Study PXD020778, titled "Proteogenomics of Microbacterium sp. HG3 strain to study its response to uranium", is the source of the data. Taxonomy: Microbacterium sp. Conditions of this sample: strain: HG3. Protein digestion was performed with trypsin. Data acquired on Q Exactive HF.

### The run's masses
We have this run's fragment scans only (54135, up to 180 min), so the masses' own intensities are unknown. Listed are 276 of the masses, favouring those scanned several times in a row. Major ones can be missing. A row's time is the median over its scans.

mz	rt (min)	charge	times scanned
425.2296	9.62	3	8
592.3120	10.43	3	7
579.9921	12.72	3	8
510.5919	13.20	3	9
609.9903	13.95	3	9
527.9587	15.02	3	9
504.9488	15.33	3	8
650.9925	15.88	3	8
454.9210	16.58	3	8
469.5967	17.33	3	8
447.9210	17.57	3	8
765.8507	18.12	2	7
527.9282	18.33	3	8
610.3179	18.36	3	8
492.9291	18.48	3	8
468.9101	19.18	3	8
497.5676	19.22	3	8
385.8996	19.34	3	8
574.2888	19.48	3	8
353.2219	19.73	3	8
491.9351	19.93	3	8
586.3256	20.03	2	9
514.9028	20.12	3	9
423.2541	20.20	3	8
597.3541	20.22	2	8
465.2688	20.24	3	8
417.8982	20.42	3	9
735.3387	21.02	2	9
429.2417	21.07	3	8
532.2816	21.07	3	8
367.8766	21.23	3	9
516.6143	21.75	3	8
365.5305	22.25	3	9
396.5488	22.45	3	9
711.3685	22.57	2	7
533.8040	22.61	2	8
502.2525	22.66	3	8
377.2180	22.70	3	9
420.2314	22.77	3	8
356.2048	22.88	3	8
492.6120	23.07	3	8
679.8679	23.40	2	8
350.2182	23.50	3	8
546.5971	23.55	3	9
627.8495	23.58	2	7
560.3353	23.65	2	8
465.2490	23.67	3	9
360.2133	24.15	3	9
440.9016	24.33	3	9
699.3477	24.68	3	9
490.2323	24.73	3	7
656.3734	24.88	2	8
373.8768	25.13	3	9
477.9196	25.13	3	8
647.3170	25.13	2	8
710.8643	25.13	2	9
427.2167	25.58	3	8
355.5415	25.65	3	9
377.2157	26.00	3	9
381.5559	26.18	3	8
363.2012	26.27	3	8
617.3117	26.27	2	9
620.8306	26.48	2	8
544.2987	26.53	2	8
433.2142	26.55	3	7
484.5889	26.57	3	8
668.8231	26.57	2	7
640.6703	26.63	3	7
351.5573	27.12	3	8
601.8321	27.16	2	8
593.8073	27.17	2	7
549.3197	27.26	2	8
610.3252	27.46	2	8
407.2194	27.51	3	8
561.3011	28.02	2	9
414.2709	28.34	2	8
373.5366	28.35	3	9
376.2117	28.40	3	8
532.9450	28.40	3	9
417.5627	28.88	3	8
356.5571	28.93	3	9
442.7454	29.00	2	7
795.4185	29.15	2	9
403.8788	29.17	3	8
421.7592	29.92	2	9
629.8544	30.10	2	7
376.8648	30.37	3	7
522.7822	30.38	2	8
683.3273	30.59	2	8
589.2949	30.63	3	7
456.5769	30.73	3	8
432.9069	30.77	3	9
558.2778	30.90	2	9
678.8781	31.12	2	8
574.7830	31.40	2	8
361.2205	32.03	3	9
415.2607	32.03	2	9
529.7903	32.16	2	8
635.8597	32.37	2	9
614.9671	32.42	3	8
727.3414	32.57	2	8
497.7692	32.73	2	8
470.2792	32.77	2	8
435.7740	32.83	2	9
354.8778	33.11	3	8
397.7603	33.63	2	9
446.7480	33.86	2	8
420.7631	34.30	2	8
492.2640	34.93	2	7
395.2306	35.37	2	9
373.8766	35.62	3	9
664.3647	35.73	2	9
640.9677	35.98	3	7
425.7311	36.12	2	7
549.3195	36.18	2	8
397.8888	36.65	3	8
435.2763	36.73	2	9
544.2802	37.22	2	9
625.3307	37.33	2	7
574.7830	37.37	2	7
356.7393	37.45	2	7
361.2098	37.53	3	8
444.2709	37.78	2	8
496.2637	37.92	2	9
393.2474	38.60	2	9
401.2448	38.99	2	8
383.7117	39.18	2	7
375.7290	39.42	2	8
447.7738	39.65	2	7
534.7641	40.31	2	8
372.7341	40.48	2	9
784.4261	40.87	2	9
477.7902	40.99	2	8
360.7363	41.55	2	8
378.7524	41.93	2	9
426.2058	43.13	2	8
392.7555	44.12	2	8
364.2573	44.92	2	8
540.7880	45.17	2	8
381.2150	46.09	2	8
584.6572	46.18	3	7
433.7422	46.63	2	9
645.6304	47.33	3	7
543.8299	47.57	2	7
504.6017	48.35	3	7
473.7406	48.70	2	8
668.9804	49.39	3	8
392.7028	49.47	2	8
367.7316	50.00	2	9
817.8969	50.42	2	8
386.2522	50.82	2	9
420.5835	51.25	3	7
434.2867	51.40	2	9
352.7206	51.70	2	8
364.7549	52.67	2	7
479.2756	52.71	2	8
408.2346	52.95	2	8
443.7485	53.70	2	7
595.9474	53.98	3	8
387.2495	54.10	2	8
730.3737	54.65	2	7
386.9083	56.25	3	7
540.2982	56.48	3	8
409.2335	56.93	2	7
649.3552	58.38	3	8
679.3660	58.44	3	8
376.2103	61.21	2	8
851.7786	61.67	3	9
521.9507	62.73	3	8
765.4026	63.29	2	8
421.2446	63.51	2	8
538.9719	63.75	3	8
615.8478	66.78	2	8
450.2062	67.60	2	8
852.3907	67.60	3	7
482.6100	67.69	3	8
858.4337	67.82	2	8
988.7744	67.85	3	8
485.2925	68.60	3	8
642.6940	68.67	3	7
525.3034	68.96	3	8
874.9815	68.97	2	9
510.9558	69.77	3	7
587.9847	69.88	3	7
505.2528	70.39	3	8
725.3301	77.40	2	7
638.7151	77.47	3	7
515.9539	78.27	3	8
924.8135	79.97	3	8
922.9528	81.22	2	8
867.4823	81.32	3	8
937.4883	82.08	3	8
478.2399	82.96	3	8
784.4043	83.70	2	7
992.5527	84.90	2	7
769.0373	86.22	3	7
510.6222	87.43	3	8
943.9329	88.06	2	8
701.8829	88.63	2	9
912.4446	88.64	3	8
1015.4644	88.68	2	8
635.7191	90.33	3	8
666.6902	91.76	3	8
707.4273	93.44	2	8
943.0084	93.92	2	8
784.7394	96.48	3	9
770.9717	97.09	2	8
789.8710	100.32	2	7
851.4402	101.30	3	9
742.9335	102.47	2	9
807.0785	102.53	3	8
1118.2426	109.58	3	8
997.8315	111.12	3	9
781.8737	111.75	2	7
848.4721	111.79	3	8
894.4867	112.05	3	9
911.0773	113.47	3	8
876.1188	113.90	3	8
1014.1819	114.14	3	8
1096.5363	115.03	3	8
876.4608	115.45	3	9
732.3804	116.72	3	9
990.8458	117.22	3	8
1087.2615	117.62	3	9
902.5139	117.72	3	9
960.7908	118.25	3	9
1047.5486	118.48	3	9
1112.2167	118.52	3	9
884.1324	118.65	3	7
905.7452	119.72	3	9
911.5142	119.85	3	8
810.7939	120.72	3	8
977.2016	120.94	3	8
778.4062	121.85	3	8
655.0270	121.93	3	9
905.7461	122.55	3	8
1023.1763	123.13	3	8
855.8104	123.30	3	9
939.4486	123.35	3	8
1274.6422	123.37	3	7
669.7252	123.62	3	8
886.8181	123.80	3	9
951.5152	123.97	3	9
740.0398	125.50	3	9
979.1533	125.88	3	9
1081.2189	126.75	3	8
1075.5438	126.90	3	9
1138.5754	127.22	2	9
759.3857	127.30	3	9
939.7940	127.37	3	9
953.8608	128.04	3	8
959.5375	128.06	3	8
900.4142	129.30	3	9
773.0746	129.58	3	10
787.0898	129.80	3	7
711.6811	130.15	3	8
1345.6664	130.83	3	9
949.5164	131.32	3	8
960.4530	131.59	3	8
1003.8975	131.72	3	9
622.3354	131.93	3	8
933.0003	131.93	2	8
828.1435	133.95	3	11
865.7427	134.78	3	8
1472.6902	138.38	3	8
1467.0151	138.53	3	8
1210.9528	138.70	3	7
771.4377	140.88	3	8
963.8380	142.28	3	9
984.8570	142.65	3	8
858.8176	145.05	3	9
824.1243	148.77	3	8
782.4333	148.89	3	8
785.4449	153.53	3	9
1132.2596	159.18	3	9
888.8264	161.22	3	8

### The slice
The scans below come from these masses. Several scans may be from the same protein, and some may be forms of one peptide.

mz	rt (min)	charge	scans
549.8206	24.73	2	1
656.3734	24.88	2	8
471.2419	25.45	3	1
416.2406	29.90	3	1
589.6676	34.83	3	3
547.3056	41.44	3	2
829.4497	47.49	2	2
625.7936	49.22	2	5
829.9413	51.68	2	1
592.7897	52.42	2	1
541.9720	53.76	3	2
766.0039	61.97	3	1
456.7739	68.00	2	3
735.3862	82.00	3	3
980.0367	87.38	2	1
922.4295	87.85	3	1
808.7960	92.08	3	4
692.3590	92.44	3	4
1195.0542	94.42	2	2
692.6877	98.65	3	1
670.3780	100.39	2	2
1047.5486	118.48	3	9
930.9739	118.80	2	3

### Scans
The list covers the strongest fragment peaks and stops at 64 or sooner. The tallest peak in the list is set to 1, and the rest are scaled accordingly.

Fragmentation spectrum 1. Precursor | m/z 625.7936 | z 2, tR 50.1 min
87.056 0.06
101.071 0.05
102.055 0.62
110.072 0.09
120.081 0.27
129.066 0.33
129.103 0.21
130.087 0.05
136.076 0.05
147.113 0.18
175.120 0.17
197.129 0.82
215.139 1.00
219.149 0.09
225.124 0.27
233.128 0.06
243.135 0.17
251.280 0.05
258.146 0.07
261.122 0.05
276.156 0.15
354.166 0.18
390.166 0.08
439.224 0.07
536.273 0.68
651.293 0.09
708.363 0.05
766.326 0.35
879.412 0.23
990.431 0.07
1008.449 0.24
Annotated peaks: 102.055 = a1, 129.103 = y1-H2O, 130.087 = y1-NH3, 136.076 = Imm-Y, 147.113 = y1, 215.139 = a2, 225.124 = b2-H2O, 233.128 = internal PY-CO, 243.135 = b2, 258.146 = y2-H2O, 261.122 = internal PY, 276.156 = y2, 354.166 = b3-H2O, 390.166 = internal PYE, 439.224 = y3, 536.273 = y4, 651.293 = y5, 766.326 = y6, 879.412 = y7, 1008.449 = y8
Likeliest peptide: EIELDDPYEK [0.99]
Protein: Chaperonin GroEL (groL, A0ACD4B3T3, Microbacterium maritypicum)

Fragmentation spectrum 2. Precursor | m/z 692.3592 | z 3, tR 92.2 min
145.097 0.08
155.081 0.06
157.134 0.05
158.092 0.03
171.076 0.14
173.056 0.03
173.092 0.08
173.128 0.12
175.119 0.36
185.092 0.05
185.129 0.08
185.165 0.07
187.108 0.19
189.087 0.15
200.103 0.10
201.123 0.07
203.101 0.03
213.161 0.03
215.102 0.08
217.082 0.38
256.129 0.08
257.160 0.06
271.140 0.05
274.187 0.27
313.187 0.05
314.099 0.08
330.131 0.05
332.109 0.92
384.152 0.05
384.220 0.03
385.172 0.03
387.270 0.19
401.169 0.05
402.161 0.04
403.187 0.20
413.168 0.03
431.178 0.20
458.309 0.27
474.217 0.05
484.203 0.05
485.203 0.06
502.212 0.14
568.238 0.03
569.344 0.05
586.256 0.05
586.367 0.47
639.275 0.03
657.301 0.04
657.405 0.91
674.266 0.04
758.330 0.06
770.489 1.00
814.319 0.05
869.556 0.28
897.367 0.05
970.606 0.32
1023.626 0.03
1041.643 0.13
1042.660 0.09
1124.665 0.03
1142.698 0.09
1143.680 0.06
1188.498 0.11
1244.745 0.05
Annotated peaks: 145.097 = internal TA-CO, 155.081 = internal TA-H2O, 157.134 = internal LA-CO, 158.092 = y1-NH3, 173.056 = internal GD, 173.092 = internal TA, 173.128 = internal TV-CO, 175.119 = y1, 185.092 = internal TT-H2O, 185.129 = internal LA, 185.165 = internal VL-CO, 187.108 = internal DV-CO, 189.087 = a2, 200.103 = internal AQ, 201.123 = internal TV, 203.101 = internal TT, 213.161 = internal VL, 215.102 = internal DV, 217.082 = b2, 257.160 = y2-NH3, 271.140 = internal AQA, 274.187 = y2, 313.187 = internal LAQ, 314.099 = b3-H2O, 330.131 = internal DDV, 332.109 = b3, 387.270 = y3, 401.169 = internal DDVA, 413.168 = b4-H2O, 431.178 = b4, 458.309 = y4, 474.217 = a5, 484.203 = b5-H2O, 502.212 = b5, 569.344 = y5-NH3, 586.367 = y5, 657.405 = y6, 674.266 = b7, 770.489 = y7, 814.319 = b9-H2O, 869.556 = y8, 970.606 = y9, 1023.626 = y10-H2O, 1041.643 = y10, 1142.698 = y11, 1188.498 = b13-H2O
Likeliest peptide: TDDVAGDGTTTATVLAQALVR [0.99]
Protein: Chaperonin GroEL (groL, A0ACD4B3T3, Microbacterium maritypicum)

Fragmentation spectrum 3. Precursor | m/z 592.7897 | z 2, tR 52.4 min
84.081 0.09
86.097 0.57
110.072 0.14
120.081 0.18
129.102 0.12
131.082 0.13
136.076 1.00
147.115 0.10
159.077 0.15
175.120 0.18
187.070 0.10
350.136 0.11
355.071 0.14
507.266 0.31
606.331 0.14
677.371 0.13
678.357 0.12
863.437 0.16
Annotated peaks: 120.081 = Imm-F, 131.082 = a2, 136.076 = Imm-Y, 159.077 = b2, 175.120 = y1, 187.070 = internal DA, 350.136 = internal AYD, 507.266 = y5, 606.331 = y6, 677.371 = y7, 863.437 = y9
Likeliest peptide: SAYDAAVGAFGR [0.99]

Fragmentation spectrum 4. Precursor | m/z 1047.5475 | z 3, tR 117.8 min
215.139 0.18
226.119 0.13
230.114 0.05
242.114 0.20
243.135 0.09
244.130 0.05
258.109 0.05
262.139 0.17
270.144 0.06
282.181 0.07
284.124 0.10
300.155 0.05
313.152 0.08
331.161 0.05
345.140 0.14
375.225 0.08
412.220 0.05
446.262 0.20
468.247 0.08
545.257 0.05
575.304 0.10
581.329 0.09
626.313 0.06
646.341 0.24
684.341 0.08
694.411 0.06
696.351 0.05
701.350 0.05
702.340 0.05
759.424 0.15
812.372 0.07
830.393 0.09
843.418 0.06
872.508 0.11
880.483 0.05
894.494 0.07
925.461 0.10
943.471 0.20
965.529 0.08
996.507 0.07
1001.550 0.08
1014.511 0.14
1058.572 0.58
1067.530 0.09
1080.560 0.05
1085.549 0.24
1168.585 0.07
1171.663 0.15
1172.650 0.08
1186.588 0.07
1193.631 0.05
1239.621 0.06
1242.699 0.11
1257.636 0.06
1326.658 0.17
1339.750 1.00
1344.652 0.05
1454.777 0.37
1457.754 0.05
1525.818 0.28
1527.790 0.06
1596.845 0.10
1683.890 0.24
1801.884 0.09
Annotated peaks: 215.139 = a2, 230.114 = internal SAA, 243.135 = b2, 244.130 = y2-H2O, 258.109 = internal EQ, 262.139 = y2, 282.181 = internal PAI, 284.124 = internal ADP, 300.155 = internal IGE, 313.152 = internal DSK-H2O, 331.161 = internal DSK, 345.140 = internal SAAD, 375.225 = y3, 446.262 = y4, 468.247 = internal PAIGE, 575.304 = y5, 581.329 = internal PAIGEL, 646.341 = y6, 702.340 = b6, 759.424 = y7, 812.372 = b7-H2O, 830.393 = b7, 872.508 = y8, 925.461 = b8-H2O, 943.471 = b8, 996.507 = b9-H2O, 1001.550 = y9, 1014.511 = b9, 1058.572 = y10, 1067.530 = b10-H2O, 1085.549 = b10, 1168.585 = b11-H2O, 1171.663 = y11, 1186.588 = b11, 1239.621 = b12-H2O, 1242.699 = y12, 1257.636 = b12, 1326.658 = b13-H2O, 1339.750 = y13, 1344.652 = b13, 1454.777 = y14, 1457.754 = b14, 1525.818 = y15, 1596.845 = y16, 1683.890 = y17, 1801.884 = b18
Likeliest peptide: EIDSKEQIAATASISAADPAIGELIAEAIDK [0.80] / EVESKEQIAATASISAADPAIGELIAEAIDK [0.10]
More than one peptide fits the precursor and some of the fragments.
Protein: Chaperonin GroEL (groL, A0ACD4B3T3, Microbacterium maritypicum), if the peptide is right

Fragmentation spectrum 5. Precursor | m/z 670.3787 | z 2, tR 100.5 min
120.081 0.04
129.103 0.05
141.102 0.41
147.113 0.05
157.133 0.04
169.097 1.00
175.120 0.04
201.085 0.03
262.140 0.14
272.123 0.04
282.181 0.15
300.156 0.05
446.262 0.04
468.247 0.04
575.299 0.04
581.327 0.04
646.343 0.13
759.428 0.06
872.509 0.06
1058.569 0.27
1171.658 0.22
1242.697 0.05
Annotated peaks: 129.103 = y1-H2O, 141.102 = a2, 147.113 = y1, 169.097 = b2, 201.085 = internal AE, 262.140 = y2, 272.123 = internal AEA, 282.181 = b3, 300.156 = internal IGE, 446.262 = y4, 468.247 = b5, 575.299 = y5, 581.327 = b6, 646.343 = y6, 759.428 = y7, 872.509 = y8, 1058.569 = y10, 1171.658 = y11, 1242.697 = y12
Likeliest peptide: PAIGELIAEAIDK [0.99]
Protein: Chaperonin GroEL (groL, A0ACD4B3T3, Microbacterium maritypicum)

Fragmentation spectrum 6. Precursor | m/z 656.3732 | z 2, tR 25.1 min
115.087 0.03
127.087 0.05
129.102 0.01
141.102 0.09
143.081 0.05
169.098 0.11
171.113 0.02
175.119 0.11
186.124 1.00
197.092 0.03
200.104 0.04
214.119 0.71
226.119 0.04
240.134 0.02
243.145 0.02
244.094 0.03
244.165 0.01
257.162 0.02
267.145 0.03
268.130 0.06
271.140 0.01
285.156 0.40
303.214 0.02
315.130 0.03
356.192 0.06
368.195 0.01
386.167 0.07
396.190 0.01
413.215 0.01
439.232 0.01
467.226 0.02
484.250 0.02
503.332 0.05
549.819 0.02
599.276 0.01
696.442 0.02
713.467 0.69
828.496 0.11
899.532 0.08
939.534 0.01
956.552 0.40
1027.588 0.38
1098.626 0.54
Annotated peaks: 115.087 = internal AA-CO, 143.081 = internal AA, 171.113 = internal VA, 175.119 = y1, 186.124 = a2, 197.092 = b2-NH3, 200.104 = internal AAG, 214.119 = b2, 244.094 = internal GAD, 257.162 = a3, 267.145 = b3-H2O, 268.130 = b3-NH3, 271.140 = internal AAGA, 285.156 = b3, 303.214 = y2, 315.130 = internal AGAD, 356.192 = b4, 396.190 = b5-NH3, 413.215 = b5, 467.226 = b6-NH3, 484.250 = b6, 503.332 = y4, 549.819 = y11++, 599.276 = b7, 696.442 = y6-NH3, 713.467 = y6, 828.496 = y7, 899.532 = y8, 939.534 = y9-NH3, 956.552 = y9, 1027.588 = y10, 1098.626 = y11
Likeliest peptide: NVAAGADPISLKR [0.99]
Protein: Chaperonin GroEL (groL, A0ACD4B3T3, Microbacterium maritypicum)

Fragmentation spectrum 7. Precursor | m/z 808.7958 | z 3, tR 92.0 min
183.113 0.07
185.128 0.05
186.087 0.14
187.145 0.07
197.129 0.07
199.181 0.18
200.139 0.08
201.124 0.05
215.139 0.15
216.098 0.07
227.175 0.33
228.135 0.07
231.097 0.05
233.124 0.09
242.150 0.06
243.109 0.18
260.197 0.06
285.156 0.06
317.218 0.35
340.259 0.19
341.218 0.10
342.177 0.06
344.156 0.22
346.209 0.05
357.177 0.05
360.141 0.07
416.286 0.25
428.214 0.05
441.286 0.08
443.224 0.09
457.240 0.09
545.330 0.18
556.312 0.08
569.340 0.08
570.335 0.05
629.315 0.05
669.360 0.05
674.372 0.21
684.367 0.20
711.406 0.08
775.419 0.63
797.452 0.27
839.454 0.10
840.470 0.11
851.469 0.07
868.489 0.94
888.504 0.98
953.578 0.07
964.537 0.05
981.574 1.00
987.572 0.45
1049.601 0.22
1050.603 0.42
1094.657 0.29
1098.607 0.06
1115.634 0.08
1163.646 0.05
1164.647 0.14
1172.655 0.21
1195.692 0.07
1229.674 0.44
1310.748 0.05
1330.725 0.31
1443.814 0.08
Annotated peaks: 183.113 = b2-NH3, 185.128 = internal IA, 186.087 = internal GQ, 187.145 = internal LT-CO, 197.129 = internal LT-H2O, 199.181 = internal IL-CO, 200.139 = b2, 215.139 = internal LT, 216.098 = internal TGG, 227.175 = internal IL, 228.135 = internal QV, 231.097 = internal TE, 242.150 = internal QL, 243.109 = internal GGQ, 260.197 = y2, 285.156 = internal GQV, 317.218 = y3, 341.218 = internal QVI, 342.177 = internal GGQV, 344.156 = internal TGGQ, 357.177 = internal LQD, 360.141 = internal TEE, 416.286 = y4, 428.214 = internal QDIA, 441.286 = b4, 545.330 = y5, 569.340 = b5, 674.372 = y6, 684.367 = b6, 775.419 = y7, 797.452 = b7, 851.469 = b8-NH3, 868.489 = b8, 888.504 = y8, 953.578 = a9, 964.537 = b9-NH3, 981.574 = b9, 987.572 = y9, 1094.657 = b10, 1098.607 = y10-NH3, 1115.634 = y10, 1172.655 = y11, 1229.674 = y12, 1330.725 = y13, 1443.814 = y14
Likeliest peptide: KAQLQDIAILTGGQVITEEVGLK [0.99]
Protein: Chaperonin GroEL (groL, A0ACD4B3T3, Microbacterium maritypicum)

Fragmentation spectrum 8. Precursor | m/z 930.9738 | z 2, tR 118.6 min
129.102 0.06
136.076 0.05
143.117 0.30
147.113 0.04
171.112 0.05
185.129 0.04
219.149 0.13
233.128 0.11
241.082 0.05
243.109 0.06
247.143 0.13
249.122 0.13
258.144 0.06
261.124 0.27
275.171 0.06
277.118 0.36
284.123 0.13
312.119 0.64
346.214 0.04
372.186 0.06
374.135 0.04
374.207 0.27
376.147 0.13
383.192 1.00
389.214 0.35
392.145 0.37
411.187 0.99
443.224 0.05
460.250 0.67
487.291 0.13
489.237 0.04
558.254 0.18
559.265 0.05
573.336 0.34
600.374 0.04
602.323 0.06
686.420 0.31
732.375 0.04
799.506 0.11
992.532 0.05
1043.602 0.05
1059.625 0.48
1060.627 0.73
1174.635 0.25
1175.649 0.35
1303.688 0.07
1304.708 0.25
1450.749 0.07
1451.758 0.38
Annotated peaks: 129.102 = y1-H2O, 136.076 = Imm-Y, 143.117 = internal AV-CO, 147.113 = y1, 171.112 = internal AV, 185.129 = internal IA, 219.149 = internal VF-CO, 233.128 = internal PY-CO, 241.082 = b2, 243.109 = internal NQ, 247.143 = internal VF, 249.122 = internal FE-CO, 258.144 = y2-NH3, 261.124 = internal PY, 275.171 = y2, 277.118 = internal FE, 284.123 = a3, 312.119 = b3, 372.186 = y3-NH3, 374.135 = internal FED-H2O, 374.207 = internal PYI, 376.147 = internal DPY, 383.192 = a4, 389.214 = y3, 392.145 = internal FED, 411.187 = b4, 443.224 = y4-NH3, 460.250 = y4, 487.291 = internal PYIL, 489.237 = internal DPYI, 558.254 = b5, 573.336 = y5, 600.374 = internal PYILI, 686.420 = y6, 799.506 = y7, 1059.625 = y9, 1303.688 = y11, 1450.749 = y12
Likeliest peptide: (pyro)-QEAVFEDPYILIANQK [0.99]
Protein: Chaperonin GroEL (groL, A0ACD4B3T3, Microbacterium maritypicum)

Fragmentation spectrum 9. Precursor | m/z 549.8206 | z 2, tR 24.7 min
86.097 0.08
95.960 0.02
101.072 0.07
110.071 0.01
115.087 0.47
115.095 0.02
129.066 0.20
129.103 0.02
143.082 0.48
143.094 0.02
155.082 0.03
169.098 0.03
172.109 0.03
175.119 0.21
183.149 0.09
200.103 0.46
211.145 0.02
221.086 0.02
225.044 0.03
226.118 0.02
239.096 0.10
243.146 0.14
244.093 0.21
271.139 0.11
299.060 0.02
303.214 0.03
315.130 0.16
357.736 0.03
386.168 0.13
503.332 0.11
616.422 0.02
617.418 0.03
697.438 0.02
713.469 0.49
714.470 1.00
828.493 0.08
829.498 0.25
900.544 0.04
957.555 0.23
Against scan 6, the neutral mass is about 213.11 Da lighter. Shared peaks include scan 6's y1, y2, y4, y6 and y7. Shifted by that mass: scan 6's b4 to 143.082 (b2 here), b5 to 200.103 (b3 here), b6 to 271.139 (b4 here), b7 to 386.168 (b5 here).
Annotated peaks: 86.097 = Imm-L/I, 101.072 = internal AG-CO, 115.087 = a2, 129.066 = internal AG, 143.082 = b2, 172.109 = a3, 175.119 = y1, 183.149 = internal PI-CO, 200.103 = b3, 211.145 = internal PI, 243.146 = a4, 244.093 = internal GAD, 271.139 = b4, 303.214 = y2, 315.130 = internal AGAD, 386.168 = b5, 503.332 = y4, 713.469 = y6, 828.493 = y7
Likeliest peptide: AAGADPISLKR [0.99]
Protein: Chaperonin GroEL (groL, A0ACD4B3T3, Microbacterium maritypicum)

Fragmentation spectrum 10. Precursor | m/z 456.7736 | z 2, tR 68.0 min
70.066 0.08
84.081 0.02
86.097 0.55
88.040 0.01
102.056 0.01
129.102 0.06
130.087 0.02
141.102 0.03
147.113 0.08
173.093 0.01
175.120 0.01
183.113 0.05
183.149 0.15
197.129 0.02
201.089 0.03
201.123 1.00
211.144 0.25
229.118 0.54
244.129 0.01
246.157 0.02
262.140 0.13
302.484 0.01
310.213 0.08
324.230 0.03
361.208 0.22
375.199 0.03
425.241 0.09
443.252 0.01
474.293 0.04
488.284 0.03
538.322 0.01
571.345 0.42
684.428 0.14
Annotated peaks: 70.066 = Imm-P, 84.081 = Imm-K-NH3, 86.097 = Imm-L/I, 88.040 = a1, 129.102 = y1-H2O, 130.087 = y1-NH3, 147.113 = y1, 183.149 = internal LP-CO, 201.123 = a2, 211.144 = internal LP, 229.118 = b2, 244.129 = y2-H2O, 262.140 = y2, 310.213 = internal PIV, 324.230 = internal LLP, 361.208 = y3, 425.241 = internal PIVD, 474.293 = y4, 571.345 = y5, 684.428 = y6
Likeliest peptide: DLLPIVDK [0.99]
Protein: Chaperonin GroEL (groL, A0ACD4B3T3, Microbacterium maritypicum)

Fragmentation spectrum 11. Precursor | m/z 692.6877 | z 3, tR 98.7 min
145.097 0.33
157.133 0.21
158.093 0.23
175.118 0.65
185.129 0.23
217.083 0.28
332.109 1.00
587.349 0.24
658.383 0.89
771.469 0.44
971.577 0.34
Relative to scan 2, the neutral mass is about 0.99 Da heavier. Recurring here: scan 2's b2, b3 and y1. Moved by the same mass: scan 2's y5 to 587.349, y6 to 658.383, y7 to 771.469, y9 to 971.577.
Annotated peaks: 157.133 = internal LA-CO, 158.093 = y1-NH3, 175.118 = y1, 185.129 = internal LA, 217.083 = b2, 332.109 = b3, 587.349 = y5, 658.383 = y6, 771.469 = y7, 971.577 = y9
Likeliest peptide: TDDVAGDGTTTATVLAQ(deam)ALVR [0.85]
Protein: Chaperonin GroEL (groL, A0ACD4B3T3, Microbacterium maritypicum)

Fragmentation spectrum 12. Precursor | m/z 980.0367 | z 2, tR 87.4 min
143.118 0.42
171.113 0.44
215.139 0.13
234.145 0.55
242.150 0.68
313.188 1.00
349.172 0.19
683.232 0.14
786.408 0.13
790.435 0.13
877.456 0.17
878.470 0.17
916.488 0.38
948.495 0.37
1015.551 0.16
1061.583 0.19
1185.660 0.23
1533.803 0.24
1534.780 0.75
Annotated peaks: 143.118 = a2, 171.113 = b2, 215.139 = internal IT, 234.145 = y2, 242.150 = b3, 313.188 = b4, 349.172 = y3, 790.435 = y7, 877.456 = y8, 948.495 = y9, 1061.583 = y10, 1533.803 = y14
Likeliest peptide: AVAAITEELLASAKEIDSK [0.99]
Protein: Chaperonin GroEL (groL, A0ACD4B3T3, Microbacterium maritypicum)

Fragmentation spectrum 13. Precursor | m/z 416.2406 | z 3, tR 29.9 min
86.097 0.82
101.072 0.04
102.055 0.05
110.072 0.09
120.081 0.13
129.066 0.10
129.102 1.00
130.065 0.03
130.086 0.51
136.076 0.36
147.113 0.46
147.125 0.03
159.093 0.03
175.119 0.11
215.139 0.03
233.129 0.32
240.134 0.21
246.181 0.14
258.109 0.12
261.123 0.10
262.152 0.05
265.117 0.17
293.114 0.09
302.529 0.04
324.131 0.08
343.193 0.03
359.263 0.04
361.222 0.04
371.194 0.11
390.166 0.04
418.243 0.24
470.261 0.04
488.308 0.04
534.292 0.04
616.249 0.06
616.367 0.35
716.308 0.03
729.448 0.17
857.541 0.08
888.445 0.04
Annotated peaks: 86.097 = Imm-L/I, 101.072 = internal GA-CO, 102.055 = Imm-E, 129.066 = internal GA, 129.102 = y1-H2O, 130.086 = y1-NH3, 136.076 = Imm-Y, 147.113 = y1, 233.129 = a2, 246.181 = y2, 258.109 = internal GAE, 261.123 = b2, 265.117 = internal YE-CO, 293.114 = internal YE, 359.263 = y3, 371.194 = internal IGAE, 390.166 = b3, 488.308 = y4, 534.292 = internal YEKI, 616.367 = y6, 729.448 = y7, 857.541 = y8, 888.445 = b8
Likeliest peptide: PYEKIGAELVK [0.99]
Protein: Chaperonin GroEL (groL, A0ACD4B3T3, Microbacterium maritypicum)

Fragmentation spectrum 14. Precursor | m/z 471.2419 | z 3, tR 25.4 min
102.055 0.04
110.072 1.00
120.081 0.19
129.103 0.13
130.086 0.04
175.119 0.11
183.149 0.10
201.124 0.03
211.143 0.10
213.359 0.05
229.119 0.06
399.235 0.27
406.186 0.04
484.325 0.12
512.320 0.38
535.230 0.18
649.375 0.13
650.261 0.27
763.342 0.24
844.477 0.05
Annotated peaks: 102.055 = Imm-E, 110.072 = Imm-H, 175.119 = y1, 201.124 = internal LD-CO, 229.119 = internal LD, 399.235 = b3, 406.186 = y3, 484.325 = a4, 512.320 = b4, 535.230 = y4, 649.375 = b5, 650.261 = y5, 763.342 = y6
Likeliest peptide: RLELHLDEC(cam)AR [0.99]
Protein: Sigma-70 family RNA polymerase sigma factor (F6W70_14525, A0AAD3ZYE7, Microbacterium maritypicum)

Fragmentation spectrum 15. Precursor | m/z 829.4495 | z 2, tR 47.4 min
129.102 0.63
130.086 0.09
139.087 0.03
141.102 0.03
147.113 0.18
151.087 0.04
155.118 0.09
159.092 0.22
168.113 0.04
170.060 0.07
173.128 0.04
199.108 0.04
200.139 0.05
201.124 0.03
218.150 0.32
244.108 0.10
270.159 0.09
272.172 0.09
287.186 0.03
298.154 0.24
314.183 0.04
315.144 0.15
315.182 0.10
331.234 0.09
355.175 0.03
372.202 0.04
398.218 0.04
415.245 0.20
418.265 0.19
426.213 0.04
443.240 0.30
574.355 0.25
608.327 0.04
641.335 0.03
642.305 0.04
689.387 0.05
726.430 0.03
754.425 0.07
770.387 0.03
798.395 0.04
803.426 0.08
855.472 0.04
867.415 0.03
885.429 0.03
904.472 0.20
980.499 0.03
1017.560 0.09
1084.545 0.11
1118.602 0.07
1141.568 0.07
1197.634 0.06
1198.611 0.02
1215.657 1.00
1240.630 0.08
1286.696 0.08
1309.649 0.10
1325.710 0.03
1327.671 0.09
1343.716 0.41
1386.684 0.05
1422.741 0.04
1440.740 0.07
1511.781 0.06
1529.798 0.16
Annotated peaks: 129.102 = y1-H2O, 130.086 = y1-NH3, 147.113 = y1, 159.092 = Imm-W, 199.108 = internal PT, 200.139 = y2-H2O, 201.124 = y2-NH3, 218.150 = y2, 244.108 = internal WG, 287.186 = a2, 298.154 = b2-NH3, 315.144 = internal WGA, 315.182 = b2, 331.234 = y3, 355.175 = b3-NH3, 372.202 = b3, 415.245 = a4, 418.265 = y4, 426.213 = b4-NH3, 443.240 = b4, 574.355 = y6, 608.327 = y12++, 641.335 = b6, 642.305 = internal PTITND, 689.387 = y7, 726.430 = a7, 754.425 = b7, 803.426 = y8, 855.472 = b8, 904.472 = y9, 1017.560 = y10, 1084.545 = b10, 1118.602 = y11, 1141.568 = b11, 1215.657 = y12, 1240.630 = b12, 1286.696 = y13, 1309.649 = b13-H2O, 1325.710 = y14-H2O, 1327.671 = b13, 1343.716 = y14, 1422.741 = b14-H2O, 1440.740 = b14, 1511.781 = b15, 1529.798 = y15
Likeliest peptide: KWGAPTITNDGVSIAK [0.99]
Protein: Chaperonin GroEL (groL, A0ACD4B3T3, Microbacterium maritypicum)

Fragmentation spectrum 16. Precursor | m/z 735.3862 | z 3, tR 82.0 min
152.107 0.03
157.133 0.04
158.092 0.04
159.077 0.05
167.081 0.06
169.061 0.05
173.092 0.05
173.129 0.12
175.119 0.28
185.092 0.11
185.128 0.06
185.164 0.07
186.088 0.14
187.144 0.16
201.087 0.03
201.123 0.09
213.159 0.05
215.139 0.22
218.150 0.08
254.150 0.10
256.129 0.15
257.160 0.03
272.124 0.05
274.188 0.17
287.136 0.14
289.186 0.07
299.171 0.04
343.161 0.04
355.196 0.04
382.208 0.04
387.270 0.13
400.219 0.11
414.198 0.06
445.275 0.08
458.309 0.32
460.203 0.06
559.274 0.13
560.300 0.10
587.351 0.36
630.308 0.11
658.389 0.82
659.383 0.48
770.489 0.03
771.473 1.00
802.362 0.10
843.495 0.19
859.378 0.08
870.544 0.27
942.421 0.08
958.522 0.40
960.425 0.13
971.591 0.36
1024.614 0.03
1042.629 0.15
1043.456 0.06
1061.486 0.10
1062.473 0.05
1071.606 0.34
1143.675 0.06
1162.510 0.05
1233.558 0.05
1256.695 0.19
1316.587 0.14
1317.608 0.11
Relative to scan 11, the neutral mass is about 128.10 Da heavier. The peaks in common include that scan's y1, y5, y6, y7 and y9. Moved by the same mass: that scan's b3 to 460.203 (b4 here).
Annotated peaks: 157.133 = internal LA-CO, 158.092 = y1-NH3, 159.077 = internal GT, 173.092 = b3++, 173.129 = internal TV-CO, 175.119 = y1, 185.128 = internal LA, 185.164 = internal VL-CO, 201.087 = internal AQ(deam), 201.123 = internal TV, 213.159 = internal VL, 257.160 = y2-NH3, 272.124 = internal AQ(deam)A, 274.188 = y2, 343.161 = internal DVAG, 387.270 = y3, 458.309 = y4, 460.203 = b4, 559.274 = b5, 587.351 = y5, 630.308 = b6, 658.389 = y6, 771.473 = y7, 802.362 = b8, 859.378 = b9, 870.544 = y8, 942.421 = b10-H2O, 960.425 = b10, 971.591 = y9, 1024.614 = y10-H2O, 1042.629 = y10, 1043.456 = b11-H2O, 1061.486 = b11, 1143.675 = y11, 1162.510 = b12, 1233.558 = b13, 1316.587 = b14-H2O
Likeliest peptide: KTDDVAGDGTTTATVLAQ(deam)ALVR [0.99]
Protein: Chaperonin GroEL (groL, A0ACD4B3T3, Microbacterium maritypicum)

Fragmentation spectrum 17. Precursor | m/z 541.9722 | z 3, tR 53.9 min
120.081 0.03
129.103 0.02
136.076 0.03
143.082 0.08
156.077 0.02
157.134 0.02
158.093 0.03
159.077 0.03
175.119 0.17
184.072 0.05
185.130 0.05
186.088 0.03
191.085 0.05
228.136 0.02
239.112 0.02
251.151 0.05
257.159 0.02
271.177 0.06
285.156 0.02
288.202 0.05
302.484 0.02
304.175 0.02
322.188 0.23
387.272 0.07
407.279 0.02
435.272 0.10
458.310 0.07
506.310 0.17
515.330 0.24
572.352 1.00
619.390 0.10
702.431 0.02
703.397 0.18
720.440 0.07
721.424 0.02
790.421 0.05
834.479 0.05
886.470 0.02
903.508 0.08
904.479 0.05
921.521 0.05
Annotated peaks: 157.134 = a2, 158.093 = y1-NH3, 159.077 = internal TG, 175.119 = y1, 185.130 = b2, 186.088 = internal GGA, 228.136 = internal GAV, 251.151 = internal HI, 271.177 = y2-NH3, 285.156 = internal GGAV, 288.202 = y2, 304.175 = b3-H2O, 322.188 = b3, 387.272 = y3, 407.279 = a4, 435.272 = b4, 458.310 = y4, 506.310 = b5, 515.330 = y5, 572.352 = y6, 619.390 = b6, 702.431 = b7-H2O, 703.397 = y7, 720.440 = b7, 790.421 = y8, 834.479 = b9, 886.470 = y10-H2O, 903.508 = b10-H2O, 904.479 = y10, 921.521 = b10
Likeliest peptide: IAHIALTGGSMGGAVLR [0.50] / LAHIALTGGSMGGAVLR [0.50]
Leucine and isoleucine cannot be told apart here.
Protein: 6-phosphogluconolactonase (pgl, A0AAD3X5S5, Microbacterium maritypicum)

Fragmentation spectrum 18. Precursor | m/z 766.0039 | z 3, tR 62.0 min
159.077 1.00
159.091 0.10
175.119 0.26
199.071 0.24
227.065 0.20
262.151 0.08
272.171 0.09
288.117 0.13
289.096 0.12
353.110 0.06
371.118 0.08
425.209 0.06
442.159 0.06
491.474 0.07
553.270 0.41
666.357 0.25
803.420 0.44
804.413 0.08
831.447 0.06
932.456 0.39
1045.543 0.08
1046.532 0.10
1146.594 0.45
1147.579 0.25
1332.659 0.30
Annotated peaks: 159.077 = b2, 159.091 = Imm-W, 175.119 = y1, 262.151 = y2, 288.117 = b3, 289.096 = internal C(cam)Q, 425.209 = y3, 442.159 = b5-H2O, 553.270 = y5, 666.357 = y6, 803.420 = y7, 932.456 = y8, 1045.543 = y9, 1146.594 = y10, 1332.659 = y11
Likeliest peptide: SAEDGSEC(cam)QWTIEHLGAYSR [0.99]
Protein: Sigma-70 family RNA polymerase sigma factor (F6W70_14525, A0AAD3ZYE7, Microbacterium maritypicum)

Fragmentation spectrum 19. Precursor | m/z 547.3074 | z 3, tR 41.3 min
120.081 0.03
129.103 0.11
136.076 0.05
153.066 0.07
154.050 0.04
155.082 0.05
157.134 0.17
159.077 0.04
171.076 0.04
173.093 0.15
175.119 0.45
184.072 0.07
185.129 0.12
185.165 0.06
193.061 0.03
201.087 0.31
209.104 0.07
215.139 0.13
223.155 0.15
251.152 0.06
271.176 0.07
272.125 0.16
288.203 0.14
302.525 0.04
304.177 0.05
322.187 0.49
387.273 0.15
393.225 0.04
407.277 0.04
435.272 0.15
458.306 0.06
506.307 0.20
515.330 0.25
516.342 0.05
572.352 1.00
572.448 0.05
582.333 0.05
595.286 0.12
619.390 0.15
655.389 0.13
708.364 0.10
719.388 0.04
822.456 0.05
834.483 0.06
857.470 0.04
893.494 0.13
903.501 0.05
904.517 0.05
Annotated peaks: 157.134 = a2, 159.077 = internal TG, 175.119 = y1, 185.129 = b2, 209.104 = internal AH, 215.139 = internal LT, 223.155 = internal HI-CO, 251.152 = internal HI, 271.176 = y2-NH3, 288.203 = y2, 304.177 = b3-H2O, 322.187 = b3, 387.273 = y3, 393.225 = internal AHIA, 407.277 = a4, 435.272 = b4, 458.306 = y4, 506.307 = b5, 515.330 = y5, 572.352 = y6, 619.390 = b6, 655.389 = y7-CH4SO, 719.388 = y7, 834.483 = b9, 903.501 = b10-H2O
Likeliest peptide: IAHIALTGGSM(ox)GGAVLR [0.45] / LAHIALTGGSM(ox)GGAVLR [0.45]
Leucine and isoleucine cannot be told apart here.
Protein: 6-phosphogluconolactonase (pgl, A0AAD3X5S5, Microbacterium maritypicum)

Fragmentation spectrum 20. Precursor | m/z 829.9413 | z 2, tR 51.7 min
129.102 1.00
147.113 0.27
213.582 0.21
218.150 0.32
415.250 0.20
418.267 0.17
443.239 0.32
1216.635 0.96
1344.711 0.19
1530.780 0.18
Compared with scan 15, this peptide measures about 0.98 Da heavier. Recurring here: scan 15's b4, y1, y2 and y4. Moved by the same mass: scan 15's y12 to 1216.635, y14 to 1344.711, y15 to 1530.780.
Annotated peaks: 129.102 = y1-H2O, 147.113 = y1, 218.150 = y2, 418.267 = y4, 443.239 = b4, 1216.635 = y12, 1344.711 = y14, 1530.780 = y15
Likeliest peptide: KWGAPTITN(deam)DGVSIAK [0.80]
Protein: Chaperonin GroEL (groL, A0ACD4B3T3, Microbacterium maritypicum), if the peptide is right

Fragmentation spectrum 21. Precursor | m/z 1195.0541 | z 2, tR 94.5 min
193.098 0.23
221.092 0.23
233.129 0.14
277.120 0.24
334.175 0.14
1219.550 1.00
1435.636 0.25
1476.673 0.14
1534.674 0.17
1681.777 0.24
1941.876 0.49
Annotated peaks: 193.098 = a2, 221.092 = b2, 277.120 = internal FE, 334.175 = b3, 1219.550 = y10, 1435.636 = y12, 1534.674 = y13, 1681.777 = y14, 1941.876 = y16
Likeliest peptide: GYINPYFVTDPERQEAVFED [0.45] / GYLNPYFVTDPERQEAVFED [0.45]
Leucine and isoleucine cannot be told apart here.
Protein: Chaperonin GroEL (groL, A0ACD4B3T3, Microbacterium maritypicum)

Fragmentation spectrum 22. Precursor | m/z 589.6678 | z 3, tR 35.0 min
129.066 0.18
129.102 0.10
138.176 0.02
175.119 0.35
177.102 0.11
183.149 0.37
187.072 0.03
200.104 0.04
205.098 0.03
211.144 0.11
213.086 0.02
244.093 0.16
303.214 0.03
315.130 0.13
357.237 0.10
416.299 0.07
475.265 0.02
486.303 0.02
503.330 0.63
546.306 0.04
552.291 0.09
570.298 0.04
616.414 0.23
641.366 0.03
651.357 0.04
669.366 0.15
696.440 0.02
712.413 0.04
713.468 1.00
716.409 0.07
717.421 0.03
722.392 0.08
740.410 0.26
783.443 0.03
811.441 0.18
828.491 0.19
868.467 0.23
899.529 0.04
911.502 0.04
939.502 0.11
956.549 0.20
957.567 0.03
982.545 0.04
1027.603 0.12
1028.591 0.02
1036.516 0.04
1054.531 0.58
Compared with scan 6, the neutral mass is about 455.25 Da heavier. Recurring here: that scan's y1, y2, y4, y6, y7, y8, y9 and y10. Shifted by that mass: scan 6's b2 to 669.366 (b6 here), b3 to 740.410 (b7 here), b4 to 811.441 (b8 here), b5 to 868.467 (b9 here), b6 to 939.502 (b10 here).
Annotated peaks: 129.066 = internal AG, 175.119 = y1, 183.149 = internal PI-CO, 187.072 = b2, 200.104 = internal AAG, 211.144 = internal PI, 213.086 = internal DP, 244.093 = internal GAD, 303.214 = y2, 315.130 = internal AGAD, 357.237 = y6++, 416.299 = y3, 486.303 = y4-NH3, 503.330 = y4, 552.291 = b5-H2O, 570.298 = b5, 616.414 = y5, 651.357 = b6-H2O, 669.366 = b6, 696.440 = y6-NH3, 712.413 = a7, 713.468 = y6, 722.392 = b7-H2O, 740.410 = b7, 783.443 = a8, 811.441 = b8, 828.491 = y7, 868.467 = b9, 899.529 = y8, 911.502 = a10, 939.502 = b10, 956.549 = y9, 1027.603 = y10, 1036.516 = b11-H2O, 1054.531 = b11
Likeliest peptide: EGLRNVAAGADPISLKR [0.99]
Protein: Chaperonin GroEL (groL, A0ACD4B3T3, Microbacterium maritypicum)

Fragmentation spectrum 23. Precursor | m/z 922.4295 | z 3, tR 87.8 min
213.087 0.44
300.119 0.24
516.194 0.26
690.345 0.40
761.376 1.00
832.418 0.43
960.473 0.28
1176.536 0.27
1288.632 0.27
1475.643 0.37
Annotated peaks: 213.087 = b2-H2O, 690.345 = y6, 761.376 = y7, 832.418 = y8, 960.473 = y9, 1176.536 = y11
Likeliest peptide: ETAIDELDTVADPDTTDQAASEALDR picked at isotope +3 [0.60]
Protein: Sigma-70 family RNA polymerase sigma factor (F6W70_14525, A0AAD3ZYE7, Microbacterium maritypicum), if the peptide is right

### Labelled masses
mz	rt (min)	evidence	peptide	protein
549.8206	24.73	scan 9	AAGADPISLKR	groL
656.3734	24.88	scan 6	NVAAGADPISLKR	groL
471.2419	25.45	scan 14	RLELHLDEC(cam)AR	Sigma-70 family RNA polymerase sigma factor (A0AAD3ZYE7)
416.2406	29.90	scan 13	PYEKIGAELVK	groL
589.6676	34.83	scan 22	EGLRNVAAGADPISLKR	groL
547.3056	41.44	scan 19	IAHIALTGGSM(ox)GGAVLR (I or L uncertain)	pgl
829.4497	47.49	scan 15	KWGAPTITNDGVSIAK	groL
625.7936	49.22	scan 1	EIELDDPYEK	groL
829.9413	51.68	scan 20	KWGAPTITN(deam)DGVSIAK (uncertain)	groL, if the peptide is right
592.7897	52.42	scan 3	SAYDAAVGAFGR	-
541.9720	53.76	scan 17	IAHIALTGGSMGGAVLR (I or L uncertain)	pgl
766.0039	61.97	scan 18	SAEDGSEC(cam)QWTIEHLGAYSR	Sigma-70 family RNA polymerase sigma factor (A0AAD3ZYE7)
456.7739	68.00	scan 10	DLLPIVDK	groL
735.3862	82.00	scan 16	KTDDVAGDGTTTATVLAQ(deam)ALVR	groL
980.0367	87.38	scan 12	AVAAITEELLASAKEIDSK	groL
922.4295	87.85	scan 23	ETAIDELDTVADPDTTDQAASEALDR picked at isotope +3 (uncertain)	Sigma-70 family RNA polymerase sigma factor (A0AAD3ZYE7), if the peptide is right
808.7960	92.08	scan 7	KAQLQDIAILTGGQVITEEVGLK	groL
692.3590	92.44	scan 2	TDDVAGDGTTTATVLAQALVR	groL
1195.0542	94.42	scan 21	GYINPYFVTDPERQEAVFED (I or L uncertain)	groL
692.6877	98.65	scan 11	TDDVAGDGTTTATVLAQ(deam)ALVR	groL
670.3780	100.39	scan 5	PAIGELIAEAIDK	groL
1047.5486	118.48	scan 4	EIDSKEQIAATASISAADPAIGELIAEAIDK (uncertain)	groL, if the peptide is right
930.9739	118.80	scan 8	(pyro)-QEAVFEDPYILIANQK	groL

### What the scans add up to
- Scans 1, 2, 5, 6, 7, 8, 9, 10, 11, 12, 13, 15, 16, 21 and 22: 14 peptides of Chaperonin GroEL (groL, A0ACD4B3T3, Microbacterium maritypicum). These scans cover residues 42-74, 79-117, 122-140, 154-166, 196-224, 230-237 and 284-306 of its 539 residues. Scans 4 and 20 may belong here too.
- Scans 14 and 18: 2 peptides of Sigma-70 family RNA polymerase sigma factor (F6W70_14525, A0AAD3ZYE7, Microbacterium maritypicum). These scans cover residues 190-209 and 219-229 of its 682 residues. Scan 23 may belong here too.